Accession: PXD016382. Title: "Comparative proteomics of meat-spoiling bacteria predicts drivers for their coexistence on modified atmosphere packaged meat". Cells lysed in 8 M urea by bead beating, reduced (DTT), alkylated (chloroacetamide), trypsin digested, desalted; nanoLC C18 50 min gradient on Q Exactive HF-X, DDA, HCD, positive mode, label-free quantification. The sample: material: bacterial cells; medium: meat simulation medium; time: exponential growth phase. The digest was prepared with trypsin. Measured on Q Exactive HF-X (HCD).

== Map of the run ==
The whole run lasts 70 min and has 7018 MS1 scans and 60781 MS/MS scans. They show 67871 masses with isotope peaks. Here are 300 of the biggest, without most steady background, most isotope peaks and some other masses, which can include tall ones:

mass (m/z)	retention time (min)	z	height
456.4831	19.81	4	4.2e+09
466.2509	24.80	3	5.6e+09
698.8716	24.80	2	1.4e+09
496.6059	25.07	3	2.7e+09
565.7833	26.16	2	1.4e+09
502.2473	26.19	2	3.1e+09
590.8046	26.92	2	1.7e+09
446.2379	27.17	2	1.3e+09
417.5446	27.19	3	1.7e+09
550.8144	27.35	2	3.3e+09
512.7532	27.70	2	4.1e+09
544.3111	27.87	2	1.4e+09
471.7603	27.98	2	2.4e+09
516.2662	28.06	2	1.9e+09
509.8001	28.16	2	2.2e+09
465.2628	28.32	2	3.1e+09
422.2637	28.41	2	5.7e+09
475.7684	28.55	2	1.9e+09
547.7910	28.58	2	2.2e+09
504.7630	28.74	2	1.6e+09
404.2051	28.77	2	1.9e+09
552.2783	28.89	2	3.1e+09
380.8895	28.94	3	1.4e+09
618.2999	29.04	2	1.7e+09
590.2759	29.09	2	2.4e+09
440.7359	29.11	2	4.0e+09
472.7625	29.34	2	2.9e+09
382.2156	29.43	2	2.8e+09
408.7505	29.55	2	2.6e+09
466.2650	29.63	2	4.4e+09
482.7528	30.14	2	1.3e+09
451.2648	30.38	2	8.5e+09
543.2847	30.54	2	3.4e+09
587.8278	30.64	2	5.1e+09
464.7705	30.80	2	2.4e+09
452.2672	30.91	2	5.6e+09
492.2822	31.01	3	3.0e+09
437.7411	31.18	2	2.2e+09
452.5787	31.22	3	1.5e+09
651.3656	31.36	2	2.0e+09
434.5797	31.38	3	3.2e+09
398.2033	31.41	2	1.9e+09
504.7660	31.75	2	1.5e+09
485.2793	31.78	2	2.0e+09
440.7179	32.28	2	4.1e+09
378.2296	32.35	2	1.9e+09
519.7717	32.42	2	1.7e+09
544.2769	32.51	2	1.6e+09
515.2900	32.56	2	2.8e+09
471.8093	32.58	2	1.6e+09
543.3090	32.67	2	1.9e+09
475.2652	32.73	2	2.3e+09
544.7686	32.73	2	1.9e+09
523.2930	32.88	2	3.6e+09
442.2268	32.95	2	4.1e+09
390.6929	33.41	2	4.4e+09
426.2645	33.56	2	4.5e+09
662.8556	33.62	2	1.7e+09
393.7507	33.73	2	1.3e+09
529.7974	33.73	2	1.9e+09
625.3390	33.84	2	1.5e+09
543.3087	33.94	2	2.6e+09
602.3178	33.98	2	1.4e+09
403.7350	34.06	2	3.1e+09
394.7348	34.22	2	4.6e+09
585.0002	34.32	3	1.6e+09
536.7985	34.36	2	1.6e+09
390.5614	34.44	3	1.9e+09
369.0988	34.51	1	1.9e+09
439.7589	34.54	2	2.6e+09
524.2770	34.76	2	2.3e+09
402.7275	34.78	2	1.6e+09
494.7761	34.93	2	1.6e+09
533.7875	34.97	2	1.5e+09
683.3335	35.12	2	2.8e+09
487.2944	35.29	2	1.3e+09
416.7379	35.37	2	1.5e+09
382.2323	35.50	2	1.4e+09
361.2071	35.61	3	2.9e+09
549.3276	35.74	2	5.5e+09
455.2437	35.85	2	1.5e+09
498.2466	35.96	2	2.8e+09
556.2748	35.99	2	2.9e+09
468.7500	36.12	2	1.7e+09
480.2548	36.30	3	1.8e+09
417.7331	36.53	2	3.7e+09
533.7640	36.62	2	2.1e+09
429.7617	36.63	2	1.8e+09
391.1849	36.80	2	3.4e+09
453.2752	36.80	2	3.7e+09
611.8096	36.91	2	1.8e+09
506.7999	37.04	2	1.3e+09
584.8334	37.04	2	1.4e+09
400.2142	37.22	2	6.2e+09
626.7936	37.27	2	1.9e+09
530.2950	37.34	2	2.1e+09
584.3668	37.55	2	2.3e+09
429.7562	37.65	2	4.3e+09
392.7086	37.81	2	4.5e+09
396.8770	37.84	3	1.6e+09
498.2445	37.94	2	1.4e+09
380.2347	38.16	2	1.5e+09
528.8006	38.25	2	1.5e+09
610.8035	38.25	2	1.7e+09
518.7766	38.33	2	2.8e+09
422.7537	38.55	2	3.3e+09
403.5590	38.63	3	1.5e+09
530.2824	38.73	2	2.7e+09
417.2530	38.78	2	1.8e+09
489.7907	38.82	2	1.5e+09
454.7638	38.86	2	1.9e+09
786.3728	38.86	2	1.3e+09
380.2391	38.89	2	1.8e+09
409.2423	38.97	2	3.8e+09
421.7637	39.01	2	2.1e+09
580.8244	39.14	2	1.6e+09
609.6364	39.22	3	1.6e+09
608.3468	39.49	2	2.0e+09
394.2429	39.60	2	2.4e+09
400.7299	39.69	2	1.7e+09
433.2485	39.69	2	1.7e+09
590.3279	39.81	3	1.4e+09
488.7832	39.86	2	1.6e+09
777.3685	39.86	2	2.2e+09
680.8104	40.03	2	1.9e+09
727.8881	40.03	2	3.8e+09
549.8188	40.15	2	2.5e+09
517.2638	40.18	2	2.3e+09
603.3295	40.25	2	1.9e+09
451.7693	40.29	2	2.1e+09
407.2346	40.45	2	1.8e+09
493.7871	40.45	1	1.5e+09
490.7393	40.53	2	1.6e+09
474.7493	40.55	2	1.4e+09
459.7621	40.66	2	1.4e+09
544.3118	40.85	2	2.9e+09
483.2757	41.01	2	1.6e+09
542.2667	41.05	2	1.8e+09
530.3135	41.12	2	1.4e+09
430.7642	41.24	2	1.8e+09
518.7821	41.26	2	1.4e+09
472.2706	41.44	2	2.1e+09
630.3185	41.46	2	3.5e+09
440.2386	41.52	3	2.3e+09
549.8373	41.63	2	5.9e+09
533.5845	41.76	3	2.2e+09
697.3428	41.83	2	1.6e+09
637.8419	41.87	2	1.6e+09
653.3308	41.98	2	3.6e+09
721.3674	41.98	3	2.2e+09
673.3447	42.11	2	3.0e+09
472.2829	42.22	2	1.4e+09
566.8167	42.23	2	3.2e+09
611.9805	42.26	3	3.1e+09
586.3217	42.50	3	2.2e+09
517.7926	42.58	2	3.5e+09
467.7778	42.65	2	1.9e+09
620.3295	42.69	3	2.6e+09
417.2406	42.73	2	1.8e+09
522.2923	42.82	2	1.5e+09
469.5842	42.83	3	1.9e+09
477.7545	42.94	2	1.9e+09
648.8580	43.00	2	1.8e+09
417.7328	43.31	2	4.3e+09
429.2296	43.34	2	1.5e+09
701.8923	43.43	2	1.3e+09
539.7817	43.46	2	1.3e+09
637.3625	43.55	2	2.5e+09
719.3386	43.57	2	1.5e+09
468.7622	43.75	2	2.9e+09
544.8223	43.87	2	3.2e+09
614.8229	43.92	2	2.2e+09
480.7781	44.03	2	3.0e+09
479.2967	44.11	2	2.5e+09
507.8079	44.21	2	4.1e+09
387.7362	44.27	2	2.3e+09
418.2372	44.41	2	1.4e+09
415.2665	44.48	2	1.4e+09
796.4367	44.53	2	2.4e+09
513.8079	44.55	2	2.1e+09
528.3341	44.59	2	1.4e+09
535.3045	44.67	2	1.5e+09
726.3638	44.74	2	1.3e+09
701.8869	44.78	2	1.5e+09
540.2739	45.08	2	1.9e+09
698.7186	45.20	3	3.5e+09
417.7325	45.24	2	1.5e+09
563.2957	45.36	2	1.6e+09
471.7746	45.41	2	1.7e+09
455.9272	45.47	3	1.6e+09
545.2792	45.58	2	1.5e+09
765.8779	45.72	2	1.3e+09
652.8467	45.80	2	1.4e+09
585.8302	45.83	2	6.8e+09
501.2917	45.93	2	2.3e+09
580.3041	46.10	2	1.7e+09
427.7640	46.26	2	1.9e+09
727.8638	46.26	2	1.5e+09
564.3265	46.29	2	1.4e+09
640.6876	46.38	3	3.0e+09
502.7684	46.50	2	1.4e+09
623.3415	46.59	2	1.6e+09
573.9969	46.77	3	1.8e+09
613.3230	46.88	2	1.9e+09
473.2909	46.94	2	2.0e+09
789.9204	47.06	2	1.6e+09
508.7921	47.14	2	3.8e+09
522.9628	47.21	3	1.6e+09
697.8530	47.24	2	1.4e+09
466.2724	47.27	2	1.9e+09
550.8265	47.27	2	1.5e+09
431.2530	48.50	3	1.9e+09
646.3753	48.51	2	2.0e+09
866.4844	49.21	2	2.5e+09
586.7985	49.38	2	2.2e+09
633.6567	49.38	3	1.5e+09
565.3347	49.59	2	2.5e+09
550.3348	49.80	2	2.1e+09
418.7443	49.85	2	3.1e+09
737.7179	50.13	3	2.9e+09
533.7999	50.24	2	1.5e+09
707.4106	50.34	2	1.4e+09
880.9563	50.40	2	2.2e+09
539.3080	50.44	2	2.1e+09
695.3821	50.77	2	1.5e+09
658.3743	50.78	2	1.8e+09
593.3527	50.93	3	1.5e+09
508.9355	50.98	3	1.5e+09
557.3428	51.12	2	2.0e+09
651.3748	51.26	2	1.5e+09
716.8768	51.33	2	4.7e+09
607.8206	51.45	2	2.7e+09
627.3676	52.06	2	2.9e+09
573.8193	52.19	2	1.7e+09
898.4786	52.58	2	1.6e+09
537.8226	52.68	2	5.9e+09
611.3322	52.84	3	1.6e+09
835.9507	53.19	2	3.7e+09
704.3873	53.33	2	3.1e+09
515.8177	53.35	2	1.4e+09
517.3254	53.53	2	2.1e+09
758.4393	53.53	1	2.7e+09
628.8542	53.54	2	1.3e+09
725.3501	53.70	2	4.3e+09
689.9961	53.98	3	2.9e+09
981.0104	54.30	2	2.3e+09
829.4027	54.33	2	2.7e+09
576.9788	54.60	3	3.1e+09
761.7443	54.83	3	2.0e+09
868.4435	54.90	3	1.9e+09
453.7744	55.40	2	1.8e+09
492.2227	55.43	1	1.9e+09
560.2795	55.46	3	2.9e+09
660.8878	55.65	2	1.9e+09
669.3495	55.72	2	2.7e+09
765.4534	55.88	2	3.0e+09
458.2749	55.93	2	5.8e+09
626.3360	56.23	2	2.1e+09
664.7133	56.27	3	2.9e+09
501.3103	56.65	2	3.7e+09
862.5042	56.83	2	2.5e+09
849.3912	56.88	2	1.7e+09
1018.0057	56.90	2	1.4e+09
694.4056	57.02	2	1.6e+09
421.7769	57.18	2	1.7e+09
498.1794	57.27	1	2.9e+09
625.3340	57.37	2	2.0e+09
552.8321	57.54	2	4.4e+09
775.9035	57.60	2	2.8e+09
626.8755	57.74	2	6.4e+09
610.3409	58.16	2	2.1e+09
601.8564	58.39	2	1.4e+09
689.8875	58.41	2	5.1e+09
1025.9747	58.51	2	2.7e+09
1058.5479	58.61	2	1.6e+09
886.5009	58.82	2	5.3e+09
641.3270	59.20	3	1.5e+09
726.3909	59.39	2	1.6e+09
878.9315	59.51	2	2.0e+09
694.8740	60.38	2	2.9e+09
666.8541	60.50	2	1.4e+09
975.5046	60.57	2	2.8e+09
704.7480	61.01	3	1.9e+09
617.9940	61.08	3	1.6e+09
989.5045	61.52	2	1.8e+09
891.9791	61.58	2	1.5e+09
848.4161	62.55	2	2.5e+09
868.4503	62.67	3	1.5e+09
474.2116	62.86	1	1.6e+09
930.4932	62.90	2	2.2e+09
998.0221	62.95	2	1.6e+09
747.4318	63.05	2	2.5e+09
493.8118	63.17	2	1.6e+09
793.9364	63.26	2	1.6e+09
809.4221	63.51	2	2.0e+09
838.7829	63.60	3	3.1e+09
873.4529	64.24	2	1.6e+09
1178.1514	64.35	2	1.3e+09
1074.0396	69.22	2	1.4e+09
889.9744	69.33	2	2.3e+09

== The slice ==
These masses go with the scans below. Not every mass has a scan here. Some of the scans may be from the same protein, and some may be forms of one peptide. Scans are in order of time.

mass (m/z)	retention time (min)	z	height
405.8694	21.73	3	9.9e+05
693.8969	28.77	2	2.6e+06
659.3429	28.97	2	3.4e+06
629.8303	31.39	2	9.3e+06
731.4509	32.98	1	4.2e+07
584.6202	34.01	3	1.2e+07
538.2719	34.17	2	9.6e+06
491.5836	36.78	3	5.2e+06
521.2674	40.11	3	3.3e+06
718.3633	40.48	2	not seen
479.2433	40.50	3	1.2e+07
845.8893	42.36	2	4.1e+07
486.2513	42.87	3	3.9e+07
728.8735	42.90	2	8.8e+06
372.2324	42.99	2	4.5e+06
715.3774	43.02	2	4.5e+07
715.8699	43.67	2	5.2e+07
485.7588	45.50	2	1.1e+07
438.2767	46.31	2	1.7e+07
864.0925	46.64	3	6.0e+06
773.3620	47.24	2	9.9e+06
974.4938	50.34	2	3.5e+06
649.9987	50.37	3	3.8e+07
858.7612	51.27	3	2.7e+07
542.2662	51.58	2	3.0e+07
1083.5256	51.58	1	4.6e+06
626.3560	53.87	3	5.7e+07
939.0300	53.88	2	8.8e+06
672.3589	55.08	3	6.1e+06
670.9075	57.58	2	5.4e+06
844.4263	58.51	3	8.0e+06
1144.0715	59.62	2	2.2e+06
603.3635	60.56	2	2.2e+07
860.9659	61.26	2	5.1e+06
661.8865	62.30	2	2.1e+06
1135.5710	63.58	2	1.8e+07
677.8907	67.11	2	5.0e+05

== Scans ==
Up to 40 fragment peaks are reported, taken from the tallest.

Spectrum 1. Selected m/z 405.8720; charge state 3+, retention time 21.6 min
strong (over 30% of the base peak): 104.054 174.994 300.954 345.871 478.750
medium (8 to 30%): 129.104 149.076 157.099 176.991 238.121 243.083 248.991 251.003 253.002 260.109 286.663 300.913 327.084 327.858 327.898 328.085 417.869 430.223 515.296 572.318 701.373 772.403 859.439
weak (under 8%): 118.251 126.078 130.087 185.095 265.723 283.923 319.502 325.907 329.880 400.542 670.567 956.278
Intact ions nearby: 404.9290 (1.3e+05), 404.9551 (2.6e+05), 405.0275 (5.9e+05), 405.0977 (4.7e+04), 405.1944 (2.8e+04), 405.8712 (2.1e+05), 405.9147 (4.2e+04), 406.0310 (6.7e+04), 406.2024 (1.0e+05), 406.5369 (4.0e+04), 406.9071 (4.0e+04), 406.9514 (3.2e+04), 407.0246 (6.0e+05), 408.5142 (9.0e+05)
Peptide candidates:
  MQPSAEGPDRK (prob. 0.90)
Peak assignments: Imm-M at 104.054; y1-H2O+ at 129.104; y1-NH3+ at 130.087; b2-NH3+ at 243.083; b2+ at 260.109; y5++ at 286.663; y9+++ at 319.502; y8++ at 430.223; y9++ at 478.750; y4+ at 515.296; y5+ at 572.318; y6+ at 701.373; y7+ at 772.403; y8+ at 859.439

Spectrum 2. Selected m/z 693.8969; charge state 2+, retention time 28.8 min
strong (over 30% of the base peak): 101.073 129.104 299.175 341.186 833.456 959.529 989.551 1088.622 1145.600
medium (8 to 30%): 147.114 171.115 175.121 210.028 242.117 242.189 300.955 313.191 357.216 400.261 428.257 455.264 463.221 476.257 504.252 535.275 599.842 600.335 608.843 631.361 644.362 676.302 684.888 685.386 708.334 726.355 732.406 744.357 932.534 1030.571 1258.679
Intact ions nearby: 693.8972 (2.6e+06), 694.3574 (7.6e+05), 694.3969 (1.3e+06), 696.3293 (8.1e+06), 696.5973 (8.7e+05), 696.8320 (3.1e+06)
Peptide candidates:
  VAQVGVTTAEAGKR (prob. 0.90)
Peak assignments: Imm-Q at 101.073; b2+ at 171.115; y1+ at 175.121; b3+ at 299.175; int. VGVT at 357.216; b5+ at 455.264; y12-H2O++ at 599.842; y12-NH3++ at 600.335; y12++ at 608.843; y6+ at 631.361; y13++ at 644.362; p-H2O++ at 684.888; p-NH3++ at 685.386; y7+ at 732.406; y8+ at 833.456; y9+ at 932.534; y10+ at 989.551; y11+ at 1088.622

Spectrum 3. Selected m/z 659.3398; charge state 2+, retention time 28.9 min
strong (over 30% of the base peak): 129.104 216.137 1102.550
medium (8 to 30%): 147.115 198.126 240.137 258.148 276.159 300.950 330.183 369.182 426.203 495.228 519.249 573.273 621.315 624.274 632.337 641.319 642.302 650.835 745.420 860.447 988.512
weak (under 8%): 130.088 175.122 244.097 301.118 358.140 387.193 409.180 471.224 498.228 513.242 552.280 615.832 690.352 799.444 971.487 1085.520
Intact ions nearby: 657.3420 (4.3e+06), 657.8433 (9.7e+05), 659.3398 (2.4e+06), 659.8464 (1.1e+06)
Peptide candidates:
  SKNQDILNEEK (prob. 0.90)
Peak assignments: y1-H2O+ at 129.104; y1-NH3+ at 130.088; y1+ at 147.115; b2-H2O+ at 198.126; b2+ at 216.137; int. QD at 244.097; y2-H2O+ at 258.148; y2+ at 276.159; b3+ at 330.183; int. NQD at 358.140; y3-H2O+ at 387.193; int. NQDI at 471.224; y4+ at 519.249; b5+ at 573.273; y10++ at 615.832; y5+ at 632.337; p-NH3++ at 650.835; y6+ at 745.420; b7+ at 799.444; y7+ at 860.447; y8-NH3+ at 971.487; y8+ at 988.512; y9-NH3+ at 1085.520; y9+ at 1102.550

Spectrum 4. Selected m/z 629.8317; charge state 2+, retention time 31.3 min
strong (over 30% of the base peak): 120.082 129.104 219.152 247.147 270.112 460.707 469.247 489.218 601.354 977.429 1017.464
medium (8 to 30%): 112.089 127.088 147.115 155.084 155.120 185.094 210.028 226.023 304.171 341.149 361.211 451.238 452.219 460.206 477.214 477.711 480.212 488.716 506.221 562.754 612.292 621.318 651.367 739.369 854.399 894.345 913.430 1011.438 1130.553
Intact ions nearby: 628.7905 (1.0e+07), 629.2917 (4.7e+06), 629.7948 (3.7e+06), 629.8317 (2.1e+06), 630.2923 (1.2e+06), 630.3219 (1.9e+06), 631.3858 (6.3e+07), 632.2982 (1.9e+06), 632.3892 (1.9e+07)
Peptide candidates:
  KLYDYAEQTK (prob. 0.90)
Peak assignments: y1-H2O+ at 129.104; y1+ at 147.115; p-NH3++ at 621.318; y6+ at 739.369; y7+ at 854.399; y8+ at 1017.464; y9+ at 1130.553

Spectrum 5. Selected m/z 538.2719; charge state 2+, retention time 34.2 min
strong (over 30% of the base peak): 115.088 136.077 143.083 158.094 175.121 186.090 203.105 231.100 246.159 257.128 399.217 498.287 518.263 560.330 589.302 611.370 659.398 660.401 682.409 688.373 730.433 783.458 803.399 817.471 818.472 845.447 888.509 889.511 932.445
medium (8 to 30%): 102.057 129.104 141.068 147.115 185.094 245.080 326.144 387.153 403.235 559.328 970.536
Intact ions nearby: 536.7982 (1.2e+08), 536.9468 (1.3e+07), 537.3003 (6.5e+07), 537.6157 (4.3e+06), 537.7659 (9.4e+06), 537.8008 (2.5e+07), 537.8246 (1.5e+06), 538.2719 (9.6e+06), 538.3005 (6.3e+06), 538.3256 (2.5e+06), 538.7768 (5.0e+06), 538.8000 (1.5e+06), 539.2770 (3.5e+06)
Peptide candidates:
  TEDELNNIK (prob. 0.90)
Peak assignments: Imm-E at 102.057; y1+ at 147.115; a2+ at 203.105; b2+ at 231.100; y7+ at 845.447

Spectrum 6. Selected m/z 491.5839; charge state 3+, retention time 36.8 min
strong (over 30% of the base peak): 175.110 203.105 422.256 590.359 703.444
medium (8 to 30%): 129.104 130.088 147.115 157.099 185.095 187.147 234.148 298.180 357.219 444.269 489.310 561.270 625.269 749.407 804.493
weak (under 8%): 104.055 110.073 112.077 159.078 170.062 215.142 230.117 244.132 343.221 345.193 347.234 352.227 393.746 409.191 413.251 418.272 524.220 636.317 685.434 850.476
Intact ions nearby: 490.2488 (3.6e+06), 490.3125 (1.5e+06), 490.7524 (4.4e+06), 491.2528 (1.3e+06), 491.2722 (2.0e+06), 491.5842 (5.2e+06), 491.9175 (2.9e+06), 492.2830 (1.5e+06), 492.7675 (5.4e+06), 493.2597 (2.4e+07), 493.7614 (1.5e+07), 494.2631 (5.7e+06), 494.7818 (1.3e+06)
Peptide candidates:
  GAHQLELVTDSM[Oxidation]R (prob. 0.90)
Peak assignments: Imm-M at 104.055; Imm-H at 110.073; y3-CH4SO+ at 345.193; y3+ at 409.191; y4+ at 524.220; y5-CH4SO+ at 561.270; y5+ at 625.269; b6+ at 636.317; b7+ at 749.407

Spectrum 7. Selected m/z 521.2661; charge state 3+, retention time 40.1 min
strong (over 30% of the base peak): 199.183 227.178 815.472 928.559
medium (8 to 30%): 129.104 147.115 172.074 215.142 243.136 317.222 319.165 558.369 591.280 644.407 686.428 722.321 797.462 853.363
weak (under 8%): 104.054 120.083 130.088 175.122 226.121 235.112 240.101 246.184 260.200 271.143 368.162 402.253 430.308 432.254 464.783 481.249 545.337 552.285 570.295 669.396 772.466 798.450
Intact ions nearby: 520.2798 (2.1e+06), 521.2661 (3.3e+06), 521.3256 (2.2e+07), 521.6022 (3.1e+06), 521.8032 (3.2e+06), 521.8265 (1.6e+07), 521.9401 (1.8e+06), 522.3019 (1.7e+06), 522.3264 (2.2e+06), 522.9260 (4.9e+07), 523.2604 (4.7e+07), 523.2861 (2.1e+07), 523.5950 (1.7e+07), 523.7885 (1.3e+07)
Peptide candidates:
  ELKQPLMMGETER (prob. 0.75)
Peak assignments: Imm-M at 104.054; y1+ at 175.122; a2+ at 215.142; b2+ at 243.136; b10-H2O++ at 570.295; y5+ at 591.280; y6+ at 722.321; y7+ at 853.363
Probable second peptide in the scan: ILEQQLAVK (2+), giving y1+ at 147.115; b2+ at 227.178; y2+ at 246.184; y3+ at 317.222; y4+ at 430.308; y5+ at 558.369; y6+ at 686.428; y7+ at 815.472; y8+ at 928.559

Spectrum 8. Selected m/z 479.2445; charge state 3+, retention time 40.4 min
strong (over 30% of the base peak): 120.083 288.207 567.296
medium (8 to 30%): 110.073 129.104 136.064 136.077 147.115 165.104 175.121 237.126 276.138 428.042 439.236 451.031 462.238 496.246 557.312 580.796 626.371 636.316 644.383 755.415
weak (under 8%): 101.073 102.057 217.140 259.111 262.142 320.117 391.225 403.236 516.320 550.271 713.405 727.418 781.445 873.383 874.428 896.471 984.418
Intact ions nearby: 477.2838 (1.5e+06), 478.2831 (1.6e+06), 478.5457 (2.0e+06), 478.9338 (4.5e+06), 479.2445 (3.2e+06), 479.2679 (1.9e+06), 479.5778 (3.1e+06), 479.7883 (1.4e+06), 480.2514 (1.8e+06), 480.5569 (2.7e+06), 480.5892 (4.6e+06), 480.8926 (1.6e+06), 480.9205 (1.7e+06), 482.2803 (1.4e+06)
Peptide candidates:
  FQTYDHQLDIR (prob. 0.99)
Peak assignments: Imm-Q at 101.073; Imm-H at 110.073; Imm-F at 120.083; Imm-Y at 136.077; y1+ at 175.121; b2-NH3+ at 259.111; b2+ at 276.138; y2+ at 288.207; y6++ at 391.225; y3+ at 403.236; y4+ at 516.320; y9++ at 580.796; y5-H2O+ at 626.371; y10-NH3++ at 636.316; y5+ at 644.383; y6+ at 781.445; y7+ at 896.471

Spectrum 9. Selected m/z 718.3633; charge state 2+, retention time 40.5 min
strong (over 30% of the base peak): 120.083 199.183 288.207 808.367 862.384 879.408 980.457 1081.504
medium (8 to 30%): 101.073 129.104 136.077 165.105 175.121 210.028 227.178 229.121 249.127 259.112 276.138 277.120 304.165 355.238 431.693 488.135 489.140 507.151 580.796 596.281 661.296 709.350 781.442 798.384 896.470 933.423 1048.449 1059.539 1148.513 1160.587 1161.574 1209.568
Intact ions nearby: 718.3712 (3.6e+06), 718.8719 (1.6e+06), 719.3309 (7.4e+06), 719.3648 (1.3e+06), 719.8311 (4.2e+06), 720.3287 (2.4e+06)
Same neutral mass as scan 8, in a different charge state and at about the same time. Shared peaks include scan 8's b2+, y1+, y2+, y6+, y7+ and y9++.
Peptide candidates:
  FQTYDHQLDIR (prob. 0.99)
Peak assignments: Imm-Q at 101.073; Imm-F at 120.083; Imm-Y at 136.077; y1+ at 175.121; b2-NH3+ at 259.112; b2+ at 276.138; y2+ at 288.207; y9++ at 580.796; p-H2O++ at 709.350; y6+ at 781.442; y7+ at 896.470; y8+ at 1059.539; b9+ at 1148.513; y9+ at 1160.587

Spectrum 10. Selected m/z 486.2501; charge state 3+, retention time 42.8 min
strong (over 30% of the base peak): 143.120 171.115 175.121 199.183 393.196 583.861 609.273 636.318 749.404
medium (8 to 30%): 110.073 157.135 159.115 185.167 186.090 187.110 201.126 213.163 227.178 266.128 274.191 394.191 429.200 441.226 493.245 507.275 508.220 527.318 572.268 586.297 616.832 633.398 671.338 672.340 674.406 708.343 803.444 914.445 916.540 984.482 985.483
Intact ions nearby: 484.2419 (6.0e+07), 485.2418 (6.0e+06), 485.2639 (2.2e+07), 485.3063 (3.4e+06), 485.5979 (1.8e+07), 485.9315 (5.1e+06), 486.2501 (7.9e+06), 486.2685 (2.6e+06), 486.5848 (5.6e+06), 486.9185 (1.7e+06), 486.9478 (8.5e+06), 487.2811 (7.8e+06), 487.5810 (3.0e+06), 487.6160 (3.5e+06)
Against scan 6, the neutral mass is about 16.00 Da lighter. Recurring here: scan 6's b6+ and b7+. Shifted by that mass: scan 6's y3+ to 393.196, y4+ to 508.220, y5+ to 609.273.
Peptide candidates:
  GAHQLELVTDSMR (prob. 0.99)
Peak assignments: Imm-H at 110.073; y1+ at 175.121; b3+ at 266.128; y3+ at 393.196; b4+ at 394.191; b5+ at 507.275; y4+ at 508.220; y5+ at 609.273; b6+ at 636.318; y6+ at 708.343; b7+ at 749.404
Probable second peptide in the scan: VALSVANQVMHER (3+), giving b2+ at 171.115; y3+ at 441.226; y4+ at 572.268; y5+ at 671.338; y8+ at 984.482

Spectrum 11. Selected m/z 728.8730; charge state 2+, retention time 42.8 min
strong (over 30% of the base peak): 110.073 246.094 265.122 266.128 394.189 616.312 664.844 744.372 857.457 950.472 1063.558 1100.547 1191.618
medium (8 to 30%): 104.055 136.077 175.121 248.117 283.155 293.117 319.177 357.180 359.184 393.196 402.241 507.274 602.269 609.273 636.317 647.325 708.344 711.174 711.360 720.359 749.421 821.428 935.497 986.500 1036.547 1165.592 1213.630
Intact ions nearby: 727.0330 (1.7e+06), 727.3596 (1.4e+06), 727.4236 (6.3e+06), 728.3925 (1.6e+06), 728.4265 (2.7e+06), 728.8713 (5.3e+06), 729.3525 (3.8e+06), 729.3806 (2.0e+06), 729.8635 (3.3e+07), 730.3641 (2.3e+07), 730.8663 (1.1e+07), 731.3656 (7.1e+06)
The same neutral mass as scan 10, in a different charge state and at about the same time. The peaks in common include scan 10's b3+, b4+, b5+, b6+, y1+, y3+, y5+ and y6+.
Peptide candidates:
  GAHQLELVTDSMR (prob. 0.99)
Peak assignments: Imm-M at 104.055; Imm-H at 110.073; y1+ at 175.121; b3-H2O+ at 248.117; b3+ at 266.128; y3+ at 393.196; b4+ at 394.189; b5+ at 507.274; y5+ at 609.273; b6+ at 636.317; y11++ at 664.844; y6+ at 708.344; p-NH3++ at 720.359; y7+ at 821.428; y8+ at 950.472; y9+ at 1063.558; y10+ at 1191.618
Probable second peptide in the scan: MNLNELQPAEGSR (2+), giving b2+ at 246.094; y3+ at 319.177; b5+ at 602.269; y6+ at 616.312; y7+ at 744.372; y8+ at 857.457; y9+ at 986.500; y10+ at 1100.547; y11+ at 1213.630

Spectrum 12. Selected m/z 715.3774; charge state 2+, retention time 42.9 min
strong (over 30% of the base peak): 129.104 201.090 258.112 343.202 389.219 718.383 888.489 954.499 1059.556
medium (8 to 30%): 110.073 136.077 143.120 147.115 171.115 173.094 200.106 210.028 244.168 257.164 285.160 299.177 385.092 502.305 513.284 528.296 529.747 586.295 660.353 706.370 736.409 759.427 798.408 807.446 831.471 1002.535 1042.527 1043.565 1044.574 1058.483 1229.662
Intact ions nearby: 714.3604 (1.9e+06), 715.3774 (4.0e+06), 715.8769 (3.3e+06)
Peptide candidates:
  AEGLGNGISELGGQK (prob. 0.99)
Peak assignments: y1-H2O+ at 129.104; int. GL-CO at 143.120; y1+ at 147.115; int. GL at 171.115; a2+ at 173.094; b2+ at 201.090; y2-H2O+ at 257.164; b3+ at 258.112; int. LGN at 285.160; y4+ at 389.219; y5+ at 502.305; p-H2O++ at 706.370; y7+ at 718.383; y8+ at 831.471; y9+ at 888.489; y10+ at 1002.535; y11-NH3+ at 1042.527; y11+ at 1059.556; y13+ at 1229.662

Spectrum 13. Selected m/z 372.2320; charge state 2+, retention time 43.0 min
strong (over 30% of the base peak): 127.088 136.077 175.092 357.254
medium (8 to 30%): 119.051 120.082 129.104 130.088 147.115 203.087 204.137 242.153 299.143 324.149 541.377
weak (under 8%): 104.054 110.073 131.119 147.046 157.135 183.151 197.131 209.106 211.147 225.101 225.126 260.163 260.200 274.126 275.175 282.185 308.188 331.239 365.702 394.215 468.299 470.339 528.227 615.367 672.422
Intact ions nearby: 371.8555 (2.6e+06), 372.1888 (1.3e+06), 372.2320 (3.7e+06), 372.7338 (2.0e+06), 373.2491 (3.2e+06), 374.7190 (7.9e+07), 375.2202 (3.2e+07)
Peptide candidates:
  AMAIPLK (prob. 0.99)
Peak assignments: Imm-M at 104.054; y1-H2O+ at 129.104; y1-NH3+ at 130.088; y1+ at 147.115; a2+ at 175.092; b2+ at 203.087; y2+ at 260.200; b3+ at 274.126; int. AIP at 282.185; y3+ at 357.254; y4+ at 470.339; y5+ at 541.377; y6+ at 672.422

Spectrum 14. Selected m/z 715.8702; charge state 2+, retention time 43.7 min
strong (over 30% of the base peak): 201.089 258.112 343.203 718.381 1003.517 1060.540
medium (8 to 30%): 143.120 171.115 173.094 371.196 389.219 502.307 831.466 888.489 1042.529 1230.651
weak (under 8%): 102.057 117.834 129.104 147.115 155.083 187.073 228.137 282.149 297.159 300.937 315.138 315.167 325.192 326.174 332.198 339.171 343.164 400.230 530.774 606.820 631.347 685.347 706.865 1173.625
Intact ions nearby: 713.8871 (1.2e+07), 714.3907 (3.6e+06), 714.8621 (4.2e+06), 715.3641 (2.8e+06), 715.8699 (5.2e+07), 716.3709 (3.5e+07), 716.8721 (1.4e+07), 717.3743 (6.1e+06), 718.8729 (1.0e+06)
Compared with scan 12, this peptide measures about 0.99 Da heavier. The peaks in common include scan 12's b2+, b3+, y1+, y4+, y5+, y7+, y8+ and y9+. Shifted by that mass: scan 12's y10+ to 1003.517, y11+ to 1060.540, y13+ to 1230.651.
Peptide candidates:
  AEGLGN[Deamidated]GISELGGQK (prob. 0.99)
Peak assignments: Imm-E at 102.057; y1-H2O+ at 129.104; int. GL-CO at 143.120; y1+ at 147.115; int. GL at 171.115; a2+ at 173.094; int. EG at 187.073; b2+ at 201.089; int. GLG at 228.137; b3+ at 258.112; y3-NH3+ at 315.167; y3+ at 332.198; int. GLGN[Deamidated] at 343.164; a4+ at 343.203; b4+ at 371.196; y4+ at 389.219; y5+ at 502.307; y11++ at 530.774; y13-H2O++ at 606.820; y6+ at 631.347; p-H2O++ at 706.865; y7+ at 718.381; y8+ at 831.466; y9+ at 888.489; y10+ at 1003.517; y11-H2O+ at 1042.529; y11+ at 1060.540; y12+ at 1173.625; y13+ at 1230.651

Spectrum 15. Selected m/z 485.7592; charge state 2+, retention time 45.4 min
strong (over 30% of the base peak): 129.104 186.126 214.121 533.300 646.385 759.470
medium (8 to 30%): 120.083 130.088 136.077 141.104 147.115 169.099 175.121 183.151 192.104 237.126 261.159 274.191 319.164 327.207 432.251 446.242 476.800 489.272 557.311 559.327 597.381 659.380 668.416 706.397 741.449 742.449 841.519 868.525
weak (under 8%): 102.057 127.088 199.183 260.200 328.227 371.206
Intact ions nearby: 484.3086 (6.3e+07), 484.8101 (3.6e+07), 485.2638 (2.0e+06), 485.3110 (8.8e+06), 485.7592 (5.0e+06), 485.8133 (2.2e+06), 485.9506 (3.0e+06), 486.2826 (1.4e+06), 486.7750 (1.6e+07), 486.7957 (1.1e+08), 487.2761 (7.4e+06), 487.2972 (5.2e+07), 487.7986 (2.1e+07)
Peptide candidates:
  YTFIGDVR (prob. 0.99)
Peak assignments: Imm-F at 120.083; Imm-Y at 136.077; y1+ at 175.121; a2+ at 237.126; y2+ at 274.191; y3-H2O+ at 371.206; y4+ at 446.242; y5+ at 559.327; y6+ at 706.397
Probable second peptide in the scan: VRDIIAEGIDINK (3+), giving y1+ at 147.115; y2+ at 261.159; y4+ at 489.272; b5+ at 597.381; y6+ at 659.380; b6+ at 668.416

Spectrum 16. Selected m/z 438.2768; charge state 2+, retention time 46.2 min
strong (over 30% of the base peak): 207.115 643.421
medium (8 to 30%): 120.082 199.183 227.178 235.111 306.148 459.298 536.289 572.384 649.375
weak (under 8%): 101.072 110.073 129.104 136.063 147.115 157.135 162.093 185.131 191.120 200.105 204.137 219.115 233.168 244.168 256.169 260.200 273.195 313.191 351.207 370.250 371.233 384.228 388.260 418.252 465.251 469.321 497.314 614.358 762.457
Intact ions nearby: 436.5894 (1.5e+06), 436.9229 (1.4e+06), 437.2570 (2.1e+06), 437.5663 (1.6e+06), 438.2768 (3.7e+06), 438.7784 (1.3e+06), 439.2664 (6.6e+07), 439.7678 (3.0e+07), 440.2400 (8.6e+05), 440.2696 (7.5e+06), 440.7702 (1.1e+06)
Peptide candidates:
  IILAGGFGK (prob. 0.99)
Peak assignments: Imm-F at 120.082; y1-H2O+ at 129.104; y1+ at 147.115; a2+ at 199.183; y2+ at 204.137; b2+ at 227.178; y3+ at 351.207; y5+ at 465.251; y6+ at 536.289; y7+ at 649.375; y8+ at 762.457
Probable second peptide in the scan: SFAIAQLK (2+), giving b2+ at 235.111; y2+ at 260.200; b3+ at 306.148; y3+ at 388.260; y4+ at 459.298; y5+ at 572.384; y6+ at 643.421

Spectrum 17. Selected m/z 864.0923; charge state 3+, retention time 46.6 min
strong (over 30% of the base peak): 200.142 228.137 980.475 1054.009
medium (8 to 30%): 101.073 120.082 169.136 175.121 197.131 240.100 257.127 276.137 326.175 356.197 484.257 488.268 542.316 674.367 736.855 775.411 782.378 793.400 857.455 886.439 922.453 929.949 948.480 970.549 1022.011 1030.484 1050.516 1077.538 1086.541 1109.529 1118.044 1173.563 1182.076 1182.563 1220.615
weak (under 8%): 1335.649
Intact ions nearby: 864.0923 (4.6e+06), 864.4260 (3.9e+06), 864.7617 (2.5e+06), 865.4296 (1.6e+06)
Peptide candidates:
  NIQQFTSADIHDAVQM[Oxidation]TSVNQAR (prob. 0.99)
Peak assignments: Imm-Q at 101.073; Imm-F at 120.082; y1+ at 175.121; a2+ at 200.142; b2+ at 228.137; int. QQ at 257.127; int. QF at 276.137; b3+ at 356.197; b4+ at 484.257; y4+ at 488.268; y6+ at 674.367; y13++ at 736.855; y7+ at 775.411; y14++ at 793.400; y16++ at 886.439; y8+ at 922.453; y17++ at 929.949; y18-CH4SO++ at 948.480; y18++ at 980.475; y19-CH4SO++ at 1022.011; y9+ at 1050.516; y19++ at 1054.009; y20-NH3++ at 1109.529; y20++ at 1118.044; y21-NH3++ at 1173.563; y21++ at 1182.076; y11+ at 1220.615; y12+ at 1335.649

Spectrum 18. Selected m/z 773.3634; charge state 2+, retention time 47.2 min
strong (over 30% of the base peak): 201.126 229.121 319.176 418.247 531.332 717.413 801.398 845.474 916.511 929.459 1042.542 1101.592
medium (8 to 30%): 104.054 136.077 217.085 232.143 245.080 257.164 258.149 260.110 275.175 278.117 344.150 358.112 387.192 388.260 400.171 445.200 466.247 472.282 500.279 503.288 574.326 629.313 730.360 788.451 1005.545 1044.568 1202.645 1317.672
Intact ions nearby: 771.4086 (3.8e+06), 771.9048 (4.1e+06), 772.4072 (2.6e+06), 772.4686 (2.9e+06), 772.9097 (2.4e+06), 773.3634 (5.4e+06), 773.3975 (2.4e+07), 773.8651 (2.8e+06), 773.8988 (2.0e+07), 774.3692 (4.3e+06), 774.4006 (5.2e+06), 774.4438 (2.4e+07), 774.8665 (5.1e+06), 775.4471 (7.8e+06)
Peptide candidates:
  EDMQLQATYSFGR (prob. 0.98)
Peak assignments: Imm-M at 104.054; Imm-Y at 136.077; a2+ at 217.085; y2+ at 232.143; b2+ at 245.080; b3-H2O+ at 358.112; y4+ at 466.247; y5+ at 629.313; y6+ at 730.360; y7+ at 801.398; y8+ at 929.459; y9+ at 1042.542
Probable second peptide in the scan: VEDTGQAGAWLVSGR (2+), giving b2+ at 229.121; y3+ at 319.176; b3+ at 344.150; y4+ at 418.247; b4+ at 445.200; y5+ at 531.332; y6+ at 717.413; y7+ at 788.451; y8+ at 845.474; y9+ at 916.511; y10+ at 1044.568; y11+ at 1101.592; y12+ at 1202.645; y13+ at 1317.672

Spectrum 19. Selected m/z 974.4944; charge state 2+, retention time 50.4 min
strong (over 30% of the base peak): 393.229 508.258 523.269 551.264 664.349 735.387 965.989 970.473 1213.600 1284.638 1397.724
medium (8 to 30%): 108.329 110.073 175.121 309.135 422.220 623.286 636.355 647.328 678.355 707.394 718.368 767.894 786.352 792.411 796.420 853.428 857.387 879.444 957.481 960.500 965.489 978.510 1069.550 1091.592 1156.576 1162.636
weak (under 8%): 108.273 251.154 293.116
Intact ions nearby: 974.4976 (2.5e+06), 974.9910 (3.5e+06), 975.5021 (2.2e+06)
Peptide candidates:
  LENGHLAGSVLAYDDAFR (prob. 0.99)
Peak assignments: Imm-H at 110.073; y1+ at 175.121; int. HL at 251.154; int. NGH at 309.135; y3+ at 393.229; int. NGHL at 422.220; y4+ at 508.258; a5+ at 523.269; b5+ at 551.264; y5+ at 623.286; a6+ at 636.355; b6-NH3+ at 647.328; b6+ at 664.349; a7+ at 707.394; b7+ at 735.387; y14++ at 767.894; y6+ at 786.352; b8+ at 792.411; y16++ at 853.428; y7+ at 857.387; b9+ at 879.444; b10-H2O+ at 960.500; p-H2O++ at 965.489; p-NH3++ at 965.989; y8+ at 970.473; b10+ at 978.510; y9+ at 1069.550; b11+ at 1091.592; y10+ at 1156.576; b12+ at 1162.636; y11+ at 1213.600; y12+ at 1284.638; y13+ at 1397.724

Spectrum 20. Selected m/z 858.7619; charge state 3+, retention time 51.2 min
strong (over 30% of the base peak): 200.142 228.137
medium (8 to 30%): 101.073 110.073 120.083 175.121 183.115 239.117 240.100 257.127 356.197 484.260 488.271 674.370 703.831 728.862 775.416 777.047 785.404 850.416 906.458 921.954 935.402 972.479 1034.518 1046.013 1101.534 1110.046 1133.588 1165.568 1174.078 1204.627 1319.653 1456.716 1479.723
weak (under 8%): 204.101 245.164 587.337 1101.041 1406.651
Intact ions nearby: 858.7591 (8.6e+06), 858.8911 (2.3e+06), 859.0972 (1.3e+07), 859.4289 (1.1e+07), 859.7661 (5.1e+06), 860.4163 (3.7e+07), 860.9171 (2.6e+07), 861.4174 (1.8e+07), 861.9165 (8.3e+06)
Relative to scan 17, the neutral mass is about 15.99 Da lighter. Recurring here: scan 17's b2+, b3+, b4+, y1+, y6+ and y7+. Shifted by that mass, divided by the ion's charge: that scan's y8+ to 906.458, y9+ to 1034.518, y11+ to 1204.627, y12+ to 1319.653, y13++ to 728.862.
Peptide candidates:
  NIQQFTSADIHDAVQMTSVNQAR (prob. 0.99)
Peak assignments: Imm-Q at 101.073; Imm-H at 110.073; Imm-F at 120.083; y1+ at 175.121; a2+ at 200.142; b2+ at 228.137; int. QQ at 257.127; b3+ at 356.197; b4+ at 484.260; y5+ at 587.337; y6+ at 674.370; y13++ at 728.862; y7+ at 775.416; y14++ at 785.404; y8+ at 906.458; y17++ at 921.954; y18++ at 972.479; y9+ at 1034.518; y19++ at 1046.013; y20-H2O++ at 1101.041; b10-NH3+ at 1101.534; y20++ at 1110.046; y10+ at 1133.588; y21-NH3++ at 1165.568; y21++ at 1174.078; y11+ at 1204.627; y12+ at 1319.653; y13+ at 1456.716

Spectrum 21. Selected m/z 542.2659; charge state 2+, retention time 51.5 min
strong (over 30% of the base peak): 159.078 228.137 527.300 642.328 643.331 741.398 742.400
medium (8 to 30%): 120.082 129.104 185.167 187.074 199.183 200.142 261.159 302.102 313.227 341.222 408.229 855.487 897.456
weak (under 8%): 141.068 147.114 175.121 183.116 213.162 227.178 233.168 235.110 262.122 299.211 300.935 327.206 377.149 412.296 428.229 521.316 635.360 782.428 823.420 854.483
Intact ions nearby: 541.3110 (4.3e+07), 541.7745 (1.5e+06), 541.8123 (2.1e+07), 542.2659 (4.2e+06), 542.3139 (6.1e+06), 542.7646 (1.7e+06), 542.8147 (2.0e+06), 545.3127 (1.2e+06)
Peptide candidates:
  DADFNIFNK (prob. 0.99)
Peak assignments: Imm-F at 120.082; y1-H2O+ at 129.104; y1+ at 147.114; a2+ at 159.078; b2+ at 187.074; y2+ at 261.159; b3+ at 302.102; y3+ at 408.229; y4+ at 521.316; y5+ at 635.360; y6+ at 782.428; y7+ at 897.456

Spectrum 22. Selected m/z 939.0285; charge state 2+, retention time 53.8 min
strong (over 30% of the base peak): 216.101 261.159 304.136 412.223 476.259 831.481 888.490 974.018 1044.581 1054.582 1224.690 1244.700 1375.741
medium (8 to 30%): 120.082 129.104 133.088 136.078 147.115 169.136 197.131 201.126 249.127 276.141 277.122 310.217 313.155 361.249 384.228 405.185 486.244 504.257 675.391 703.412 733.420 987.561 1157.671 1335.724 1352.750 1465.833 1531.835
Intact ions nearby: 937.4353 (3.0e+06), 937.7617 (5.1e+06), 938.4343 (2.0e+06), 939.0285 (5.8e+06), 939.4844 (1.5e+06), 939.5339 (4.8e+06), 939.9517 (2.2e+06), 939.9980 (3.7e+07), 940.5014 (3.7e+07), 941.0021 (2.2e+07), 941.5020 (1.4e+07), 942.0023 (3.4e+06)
Peptide candidates:
  TNPVIQGIHLEGPFINK (prob. 0.99)
Peak assignments: Imm-F at 120.082; y1-H2O+ at 129.104; y1+ at 147.115; int. PV-CO at 169.136; int. PV at 197.131; b2+ at 216.101; y2+ at 261.159; int. PVI at 310.217; b3+ at 313.155; a4+ at 384.228; b4+ at 412.223; y6+ at 675.391; y13++ at 733.420; y15++ at 831.481; y9+ at 1054.582; y11+ at 1224.690; y12-NH3+ at 1335.724; y12+ at 1352.750; y13+ at 1465.833
Probable second peptide in the scan: SIM[Oxidation]GVMSLGVGQGADVTIK (2+), giving b2+ at 201.126; y3+ at 361.249; b4+ at 405.185; b5+ at 504.257; y9+ at 888.490; y10+ at 987.561; y11+ at 1044.581; y12+ at 1157.671; y13+ at 1244.700; y14+ at 1375.741; y16+ at 1531.835

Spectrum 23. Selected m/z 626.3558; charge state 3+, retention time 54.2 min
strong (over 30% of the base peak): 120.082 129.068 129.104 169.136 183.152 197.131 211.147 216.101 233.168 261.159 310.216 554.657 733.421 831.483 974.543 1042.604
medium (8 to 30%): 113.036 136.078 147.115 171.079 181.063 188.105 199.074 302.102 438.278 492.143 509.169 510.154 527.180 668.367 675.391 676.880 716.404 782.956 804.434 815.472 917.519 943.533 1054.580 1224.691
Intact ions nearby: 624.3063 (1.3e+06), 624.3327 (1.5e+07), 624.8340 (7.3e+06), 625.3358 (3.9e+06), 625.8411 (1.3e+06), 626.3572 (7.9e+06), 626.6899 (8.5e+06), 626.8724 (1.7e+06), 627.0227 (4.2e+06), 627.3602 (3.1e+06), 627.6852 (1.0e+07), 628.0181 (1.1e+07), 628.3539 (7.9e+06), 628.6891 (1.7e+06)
Same neutral mass as scan 22, at another charge and at about the same time. Recurring here: scan 22's b2+, y1+, y2+, y6+, y9+, y11+, y13++ and y15++.
Peptide candidates:
  TNPVIQGIHLEGPFINK (prob. 0.99)
Peak assignments: Imm-F at 120.082; y1-H2O+ at 129.104; y1+ at 147.115; int. PV-CO at 169.136; a2+ at 188.105; int. PV at 197.131; b2-NH3+ at 199.074; b2+ at 216.101; y2+ at 261.159; y15+++ at 554.657; y12-NH3++ at 668.367; y6+ at 675.391; y12++ at 676.880; y13++ at 733.421; y14++ at 782.956; y7+ at 804.434; y15++ at 831.483; y8+ at 917.519; y9+ at 1054.580; y11+ at 1224.691
Probable second peptide in the scan: PIVQVELLEGR (2+), giving b2+ at 211.147; b3+ at 310.216; b4+ at 438.278; y6+ at 716.404; y7+ at 815.472; y8+ at 943.533; y9+ at 1042.604

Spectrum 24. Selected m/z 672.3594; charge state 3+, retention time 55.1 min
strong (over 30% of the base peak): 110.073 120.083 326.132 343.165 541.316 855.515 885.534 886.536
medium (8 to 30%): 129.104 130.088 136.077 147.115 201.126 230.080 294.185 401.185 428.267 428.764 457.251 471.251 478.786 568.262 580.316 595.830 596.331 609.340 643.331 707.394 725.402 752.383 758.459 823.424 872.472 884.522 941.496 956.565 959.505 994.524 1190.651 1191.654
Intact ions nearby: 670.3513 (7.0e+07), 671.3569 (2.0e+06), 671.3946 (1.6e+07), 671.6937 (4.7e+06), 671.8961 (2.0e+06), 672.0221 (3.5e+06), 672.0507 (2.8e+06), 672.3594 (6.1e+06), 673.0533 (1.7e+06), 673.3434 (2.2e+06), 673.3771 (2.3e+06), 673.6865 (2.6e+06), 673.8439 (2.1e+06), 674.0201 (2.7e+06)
Peptide candidates: not identified

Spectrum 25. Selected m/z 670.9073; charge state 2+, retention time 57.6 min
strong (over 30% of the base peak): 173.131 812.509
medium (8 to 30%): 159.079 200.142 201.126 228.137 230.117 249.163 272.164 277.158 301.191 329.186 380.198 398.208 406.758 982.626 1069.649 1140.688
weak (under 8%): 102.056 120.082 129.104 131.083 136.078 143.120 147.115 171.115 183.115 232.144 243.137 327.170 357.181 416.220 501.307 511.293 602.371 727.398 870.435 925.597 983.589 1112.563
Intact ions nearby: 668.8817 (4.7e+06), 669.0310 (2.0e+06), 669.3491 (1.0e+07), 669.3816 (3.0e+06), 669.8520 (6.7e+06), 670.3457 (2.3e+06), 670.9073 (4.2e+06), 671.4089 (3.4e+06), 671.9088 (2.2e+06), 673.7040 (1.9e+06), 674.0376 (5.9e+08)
Peptide candidates:
  SIASGLPLSAVIGR (prob. 0.90)
Peak assignments: int. AS-CO at 131.083; int. GL-CO at 143.120; int. AS at 159.079; int. GL at 171.115; a2+ at 173.131; b2-H2O+ at 183.115; b2+ at 201.126; y2+ at 232.144; b3+ at 272.164; int. IASG at 329.186; b5-H2O+ at 398.208; y8++ at 406.758; b5+ at 416.220; b6-H2O+ at 511.293; y6+ at 602.371; y8+ at 812.509; y9+ at 925.597; y10+ at 982.626; y11+ at 1069.649; y12+ at 1140.688

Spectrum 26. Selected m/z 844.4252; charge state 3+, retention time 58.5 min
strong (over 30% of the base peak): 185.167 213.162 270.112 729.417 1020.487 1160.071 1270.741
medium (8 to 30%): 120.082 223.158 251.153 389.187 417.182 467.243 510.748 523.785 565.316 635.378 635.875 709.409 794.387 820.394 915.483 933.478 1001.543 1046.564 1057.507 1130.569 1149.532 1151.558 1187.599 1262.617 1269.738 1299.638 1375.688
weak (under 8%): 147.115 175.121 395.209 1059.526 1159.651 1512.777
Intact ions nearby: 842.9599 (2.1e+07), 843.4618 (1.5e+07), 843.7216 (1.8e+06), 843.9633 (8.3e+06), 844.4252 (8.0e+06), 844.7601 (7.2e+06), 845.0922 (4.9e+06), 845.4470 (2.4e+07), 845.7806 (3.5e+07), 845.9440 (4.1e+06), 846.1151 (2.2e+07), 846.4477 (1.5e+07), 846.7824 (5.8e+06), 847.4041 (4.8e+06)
Peptide candidates:
  LVSDEQLFSHILEPENDGIYGR (prob. 0.90)
Peak assignments: Imm-F at 120.082; y1+ at 175.121; a2+ at 185.167; b2+ at 213.162; int. HI-CO at 223.158; int. HI at 251.153; y7-NH3++ at 389.187; y3+ at 395.209; y9++ at 510.748; y5+ at 565.316; y7+ at 794.387; y9+ at 1020.487; y10+ at 1149.532; y20-NH3++ at 1151.558; y20++ at 1160.071; y11+ at 1262.617

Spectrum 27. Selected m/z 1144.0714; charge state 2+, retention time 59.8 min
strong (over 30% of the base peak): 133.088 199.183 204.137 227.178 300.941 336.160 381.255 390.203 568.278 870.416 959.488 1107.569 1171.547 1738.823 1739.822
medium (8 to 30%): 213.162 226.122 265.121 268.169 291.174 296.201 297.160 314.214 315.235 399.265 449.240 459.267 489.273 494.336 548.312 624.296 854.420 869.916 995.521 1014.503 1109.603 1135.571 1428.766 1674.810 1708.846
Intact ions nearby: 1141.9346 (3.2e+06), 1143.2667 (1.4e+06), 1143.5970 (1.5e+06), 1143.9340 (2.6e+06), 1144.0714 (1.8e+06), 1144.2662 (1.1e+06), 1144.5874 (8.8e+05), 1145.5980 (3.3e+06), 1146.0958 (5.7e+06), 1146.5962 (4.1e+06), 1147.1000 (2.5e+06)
Peptide candidates:
  LVTYAPENGGLPDFEEFM[Oxidation]LK at M+1 (prob. 0.30)
  LVTYAPENGGIPDFEEFM[Oxidation]LK at M+1 (prob. 0.30)
The I/L forms fit the peaks equally well.
Peak assignments, taking the likeliest candidate: b2+ at 213.162; int. GLP at 268.169; b3-H2O+ at 296.201; b3+ at 314.214; int. TYA at 336.160; b4-H2O+ at 459.267; b5+ at 548.312; int. PENGGL at 568.278; y15++ at 869.916; y15++ isotope at 870.416; y9+ at 1171.547; y15+ at 1738.823; y15+ isotope at 1739.822

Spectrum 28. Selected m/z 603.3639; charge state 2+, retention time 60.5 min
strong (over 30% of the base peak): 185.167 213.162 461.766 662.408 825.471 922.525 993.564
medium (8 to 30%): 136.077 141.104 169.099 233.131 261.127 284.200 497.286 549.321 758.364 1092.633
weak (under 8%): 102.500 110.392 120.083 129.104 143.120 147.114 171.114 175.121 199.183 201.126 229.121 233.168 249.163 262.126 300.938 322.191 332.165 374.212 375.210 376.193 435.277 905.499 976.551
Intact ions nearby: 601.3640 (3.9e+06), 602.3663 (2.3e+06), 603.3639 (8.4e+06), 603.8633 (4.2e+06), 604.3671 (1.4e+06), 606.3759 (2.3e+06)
Peptide candidates:
  IVAPYLNLFR (prob. 0.99)
Peak assignments: Imm-F at 120.083; Imm-Y at 136.077; int. AP-CO at 141.104; int. VA-CO at 143.120; int. AP at 169.099; int. VA at 171.114; y1+ at 175.121; a2+ at 185.167; b2+ at 213.162; int. PY-CO at 233.131; int. PY at 261.127; b3+ at 284.200; y2+ at 322.191; int. APY at 332.165; int. PYL at 374.212; int. NLF at 375.210; y3+ at 435.277; y7++ at 461.766; y8++ at 497.286; y4+ at 549.321; y5+ at 662.408; y6+ at 825.471; y7-NH3+ at 905.499; y7+ at 922.525; y8+ at 993.564; y9+ at 1092.633

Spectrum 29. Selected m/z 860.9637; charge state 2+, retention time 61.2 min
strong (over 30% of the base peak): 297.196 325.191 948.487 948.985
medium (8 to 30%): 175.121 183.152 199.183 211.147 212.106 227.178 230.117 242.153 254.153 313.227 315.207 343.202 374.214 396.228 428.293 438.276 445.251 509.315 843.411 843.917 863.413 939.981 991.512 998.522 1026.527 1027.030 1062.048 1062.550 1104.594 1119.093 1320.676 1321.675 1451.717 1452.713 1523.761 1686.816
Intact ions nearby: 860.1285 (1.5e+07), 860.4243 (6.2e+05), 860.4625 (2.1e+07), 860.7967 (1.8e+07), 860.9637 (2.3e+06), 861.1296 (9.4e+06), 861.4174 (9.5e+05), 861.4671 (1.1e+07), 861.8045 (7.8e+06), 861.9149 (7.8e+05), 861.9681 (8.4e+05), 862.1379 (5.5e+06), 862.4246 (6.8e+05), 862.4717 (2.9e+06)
Peptide candidates:
  LGLLAQEFFEQAAQR (prob. 0.60)
Peak assignments: y1+ at 175.121; y3+ at 374.214; y4+ at 445.251

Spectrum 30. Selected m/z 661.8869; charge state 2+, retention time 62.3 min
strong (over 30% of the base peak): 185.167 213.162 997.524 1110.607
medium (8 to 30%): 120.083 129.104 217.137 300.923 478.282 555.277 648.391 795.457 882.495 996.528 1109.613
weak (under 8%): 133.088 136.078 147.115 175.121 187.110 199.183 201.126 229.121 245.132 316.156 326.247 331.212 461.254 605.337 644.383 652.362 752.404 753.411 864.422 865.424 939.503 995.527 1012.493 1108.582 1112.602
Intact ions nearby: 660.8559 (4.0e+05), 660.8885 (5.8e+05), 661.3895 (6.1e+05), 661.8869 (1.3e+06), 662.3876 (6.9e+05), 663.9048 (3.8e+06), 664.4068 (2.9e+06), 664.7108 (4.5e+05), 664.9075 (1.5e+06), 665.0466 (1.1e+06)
Peptide candidates:
  VIIDSFGLFGVR (prob. 0.99)
Peak assignments: Imm-F at 120.083; y1+ at 175.121; a2+ at 185.167; int. ID-CO at 201.126; b2+ at 213.162; int. ID at 229.121; int. IDS at 316.156; b3+ at 326.247; y3+ at 331.212; y4-NH3+ at 461.254; y4+ at 478.282; y6+ at 648.391; y7+ at 795.457; y8+ at 882.495; y9+ at 997.524; y10+ at 1110.607

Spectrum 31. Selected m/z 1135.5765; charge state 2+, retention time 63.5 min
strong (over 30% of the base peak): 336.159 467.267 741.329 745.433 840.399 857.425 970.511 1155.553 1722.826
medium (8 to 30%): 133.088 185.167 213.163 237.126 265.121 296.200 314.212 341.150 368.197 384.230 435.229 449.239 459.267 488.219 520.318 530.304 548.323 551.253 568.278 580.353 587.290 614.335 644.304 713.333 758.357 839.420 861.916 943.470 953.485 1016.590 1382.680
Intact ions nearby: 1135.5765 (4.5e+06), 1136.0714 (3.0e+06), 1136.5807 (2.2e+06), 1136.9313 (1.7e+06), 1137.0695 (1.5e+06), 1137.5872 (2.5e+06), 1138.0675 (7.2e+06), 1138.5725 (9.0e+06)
Peptide candidates:
  LVTYAPENGGLPDFEEFMLK (prob. 0.45)
  LVTYAPENGGIPDFEEFMLK (prob. 0.45)
The I/L forms fit the peaks equally well.
Peak assignments, taking the likeliest candidate: a2+ at 185.167; b2+ at 213.163; b3-H2O+ at 296.200; b3+ at 314.212; int. TYA at 336.159; int. PEN at 341.150; int. VTYA at 435.229; b4-H2O+ at 459.267; b5-H2O+ at 530.304; int. PENGGL at 568.278; y15++ at 861.916; y7+ at 943.470; y9+ at 1155.553; y12+ at 1382.680; y15+ at 1722.826

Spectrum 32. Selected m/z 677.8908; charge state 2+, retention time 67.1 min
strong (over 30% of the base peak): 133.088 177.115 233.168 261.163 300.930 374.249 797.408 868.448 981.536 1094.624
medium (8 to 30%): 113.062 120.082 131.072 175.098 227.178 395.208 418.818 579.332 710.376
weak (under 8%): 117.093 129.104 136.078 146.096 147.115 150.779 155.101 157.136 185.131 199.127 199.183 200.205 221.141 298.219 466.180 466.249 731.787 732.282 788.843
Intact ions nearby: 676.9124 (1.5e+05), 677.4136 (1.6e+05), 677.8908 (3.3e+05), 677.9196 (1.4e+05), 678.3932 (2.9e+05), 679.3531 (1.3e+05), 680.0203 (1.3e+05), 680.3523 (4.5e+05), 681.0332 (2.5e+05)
Peptide candidates:
  LFLLASMLAGYR (prob. 0.99)
Peak assignments: Imm-F at 120.082; Imm-Y at 136.078; int. LA-CO at 157.136; int. LA at 185.131; int. LL-CO at 199.183; int. LL at 227.178; a2+ at 233.168; b2+ at 261.163; int. LLA at 298.219; b3+ at 374.249; y3+ at 395.208; y4+ at 466.249; y5+ at 579.332; y6+ at 710.376; y7+ at 797.408; y8+ at 868.448; y9+ at 981.536; y10+ at 1094.624

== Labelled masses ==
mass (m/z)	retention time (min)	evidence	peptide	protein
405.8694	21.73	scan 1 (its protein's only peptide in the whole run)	MQPSAEGPDRK	PadR family transcriptional regulator (A0AB35G0Q9) (rests on one peptide)
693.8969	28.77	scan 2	VAQVGVTTAEAGKR	NAD(P)/FAD-dependent oxidoreductase (A0ABS7V1U9)
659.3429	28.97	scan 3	SKNQDILNEEK	Aspartate aminotransferase family protein (A0AB35G0A8)
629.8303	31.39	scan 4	KLYDYAEQTK	DUF2785 domain-containing protein (A0AB35G249)
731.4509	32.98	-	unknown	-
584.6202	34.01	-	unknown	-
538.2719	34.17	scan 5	TEDELNNIK	DUF2785 domain-containing protein (A0AB35G249)
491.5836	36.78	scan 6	GAHQLELVTDSM[Oxidation]R	nagA
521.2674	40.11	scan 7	ELKQPLMMGETER (uncertain)	DUF2785 domain-containing protein (A0AB35G249), if the peptide is right
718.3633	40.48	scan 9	FQTYDHQLDIR	DUF2785 domain-containing protein (A0AB35G249)
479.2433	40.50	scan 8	FQTYDHQLDIR	DUF2785 domain-containing protein (A0AB35G249)
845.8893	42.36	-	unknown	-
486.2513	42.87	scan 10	GAHQLELVTDSMR	nagA
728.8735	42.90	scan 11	GAHQLELVTDSMR	nagA
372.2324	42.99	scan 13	AMAIPLK	DMT family transporter (A0AB35FZY2)
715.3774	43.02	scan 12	AEGLGNGISELGGQK	nagA
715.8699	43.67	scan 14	AEGLGN[Deamidated]GISELGGQK	nagA
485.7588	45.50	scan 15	YTFIGDVR	Aspartate aminotransferase family protein (A0AB35G0A8)
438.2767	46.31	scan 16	IILAGGFGK	dapB
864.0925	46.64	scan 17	NIQQFTSADIHDAVQM[Oxidation]TSVNQAR	nagA
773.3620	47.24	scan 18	EDMQLQATYSFGR	nagA
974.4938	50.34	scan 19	LENGHLAGSVLAYDDAFR	nagA
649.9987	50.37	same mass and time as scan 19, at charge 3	LENGHLAGSVLAYDDAFR	nagA
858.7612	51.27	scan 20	NIQQFTSADIHDAVQMTSVNQAR	nagA
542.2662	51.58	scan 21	DADFNIFNK	nagA
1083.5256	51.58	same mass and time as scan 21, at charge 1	DADFNIFNK	nagA
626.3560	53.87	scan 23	TNPVIQGIHLEGPFINK	nagA
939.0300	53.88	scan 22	TNPVIQGIHLEGPFINK	nagA
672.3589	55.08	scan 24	unknown	-
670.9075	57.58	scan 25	SIASGLPLSAVIGR	Aspartate aminotransferase family protein (A0AB35G0A8)
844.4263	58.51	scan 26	LVSDEQLFSHILEPENDGIYGR	DUF2785 domain-containing protein (A0AB35G249)
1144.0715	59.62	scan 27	LVTYAPENGGLPDFEEFM[Oxidation]LK at M+1 (only a guess)	nagA, if the peptide is right
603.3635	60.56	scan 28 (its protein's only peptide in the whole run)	IVAPYLNLFR	YggT family protein (A0AB35FZ99) (rests on one peptide)
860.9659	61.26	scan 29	LGLLAQEFFEQAAQR (uncertain)	Aspartate aminotransferase family protein (A0AB35G0A8), if the peptide is right
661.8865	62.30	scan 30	VIIDSFGLFGVR	DMT family transporter (A0AB35FZY2)
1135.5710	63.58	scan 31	LVTYAPENGGLPDFEEFMLK (I or L uncertain)	nagA
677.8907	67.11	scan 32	LFLLASMLAGYR	DUF2785 domain-containing protein (A0AB35G249)

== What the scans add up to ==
- Scans 3, 15 and 25: 3 peptides of Aspartate aminotransferase family protein (KII88_07010, A0AB35G0A8). These scans cover residues 2-12, 277-290 and 350-357 of its 444 residues. Scan 29 may belong here too.
- Scans 4, 5, 8, 9, 26 and 32: 5 peptides of DUF2785 domain-containing protein (KII88_08640, A0AB35G249). These scans cover residues 59-78, 131-152, 230-241 and 320-329 of its 333 residues. Scan 7 may belong here too.
- Scans 6, 10, 11, 12, 14, 17, 18, 19, 20, 21, 22, 23 and 31: 8 peptides of N-acetylglucosamine-6-phosphate deacetylase (nagA, A0AB35G2M3). These scans cover residues 119-135, 167-186, 262-289, 299-339 and 354-375 of its 381 residues. Scan 27 may belong here too.
- Scans 13 and 30: 2 peptides of DMT family transporter (KII88_06185, A0AB35FZY2). These scans cover residues 109-120 and 227-233 of its 314 residues.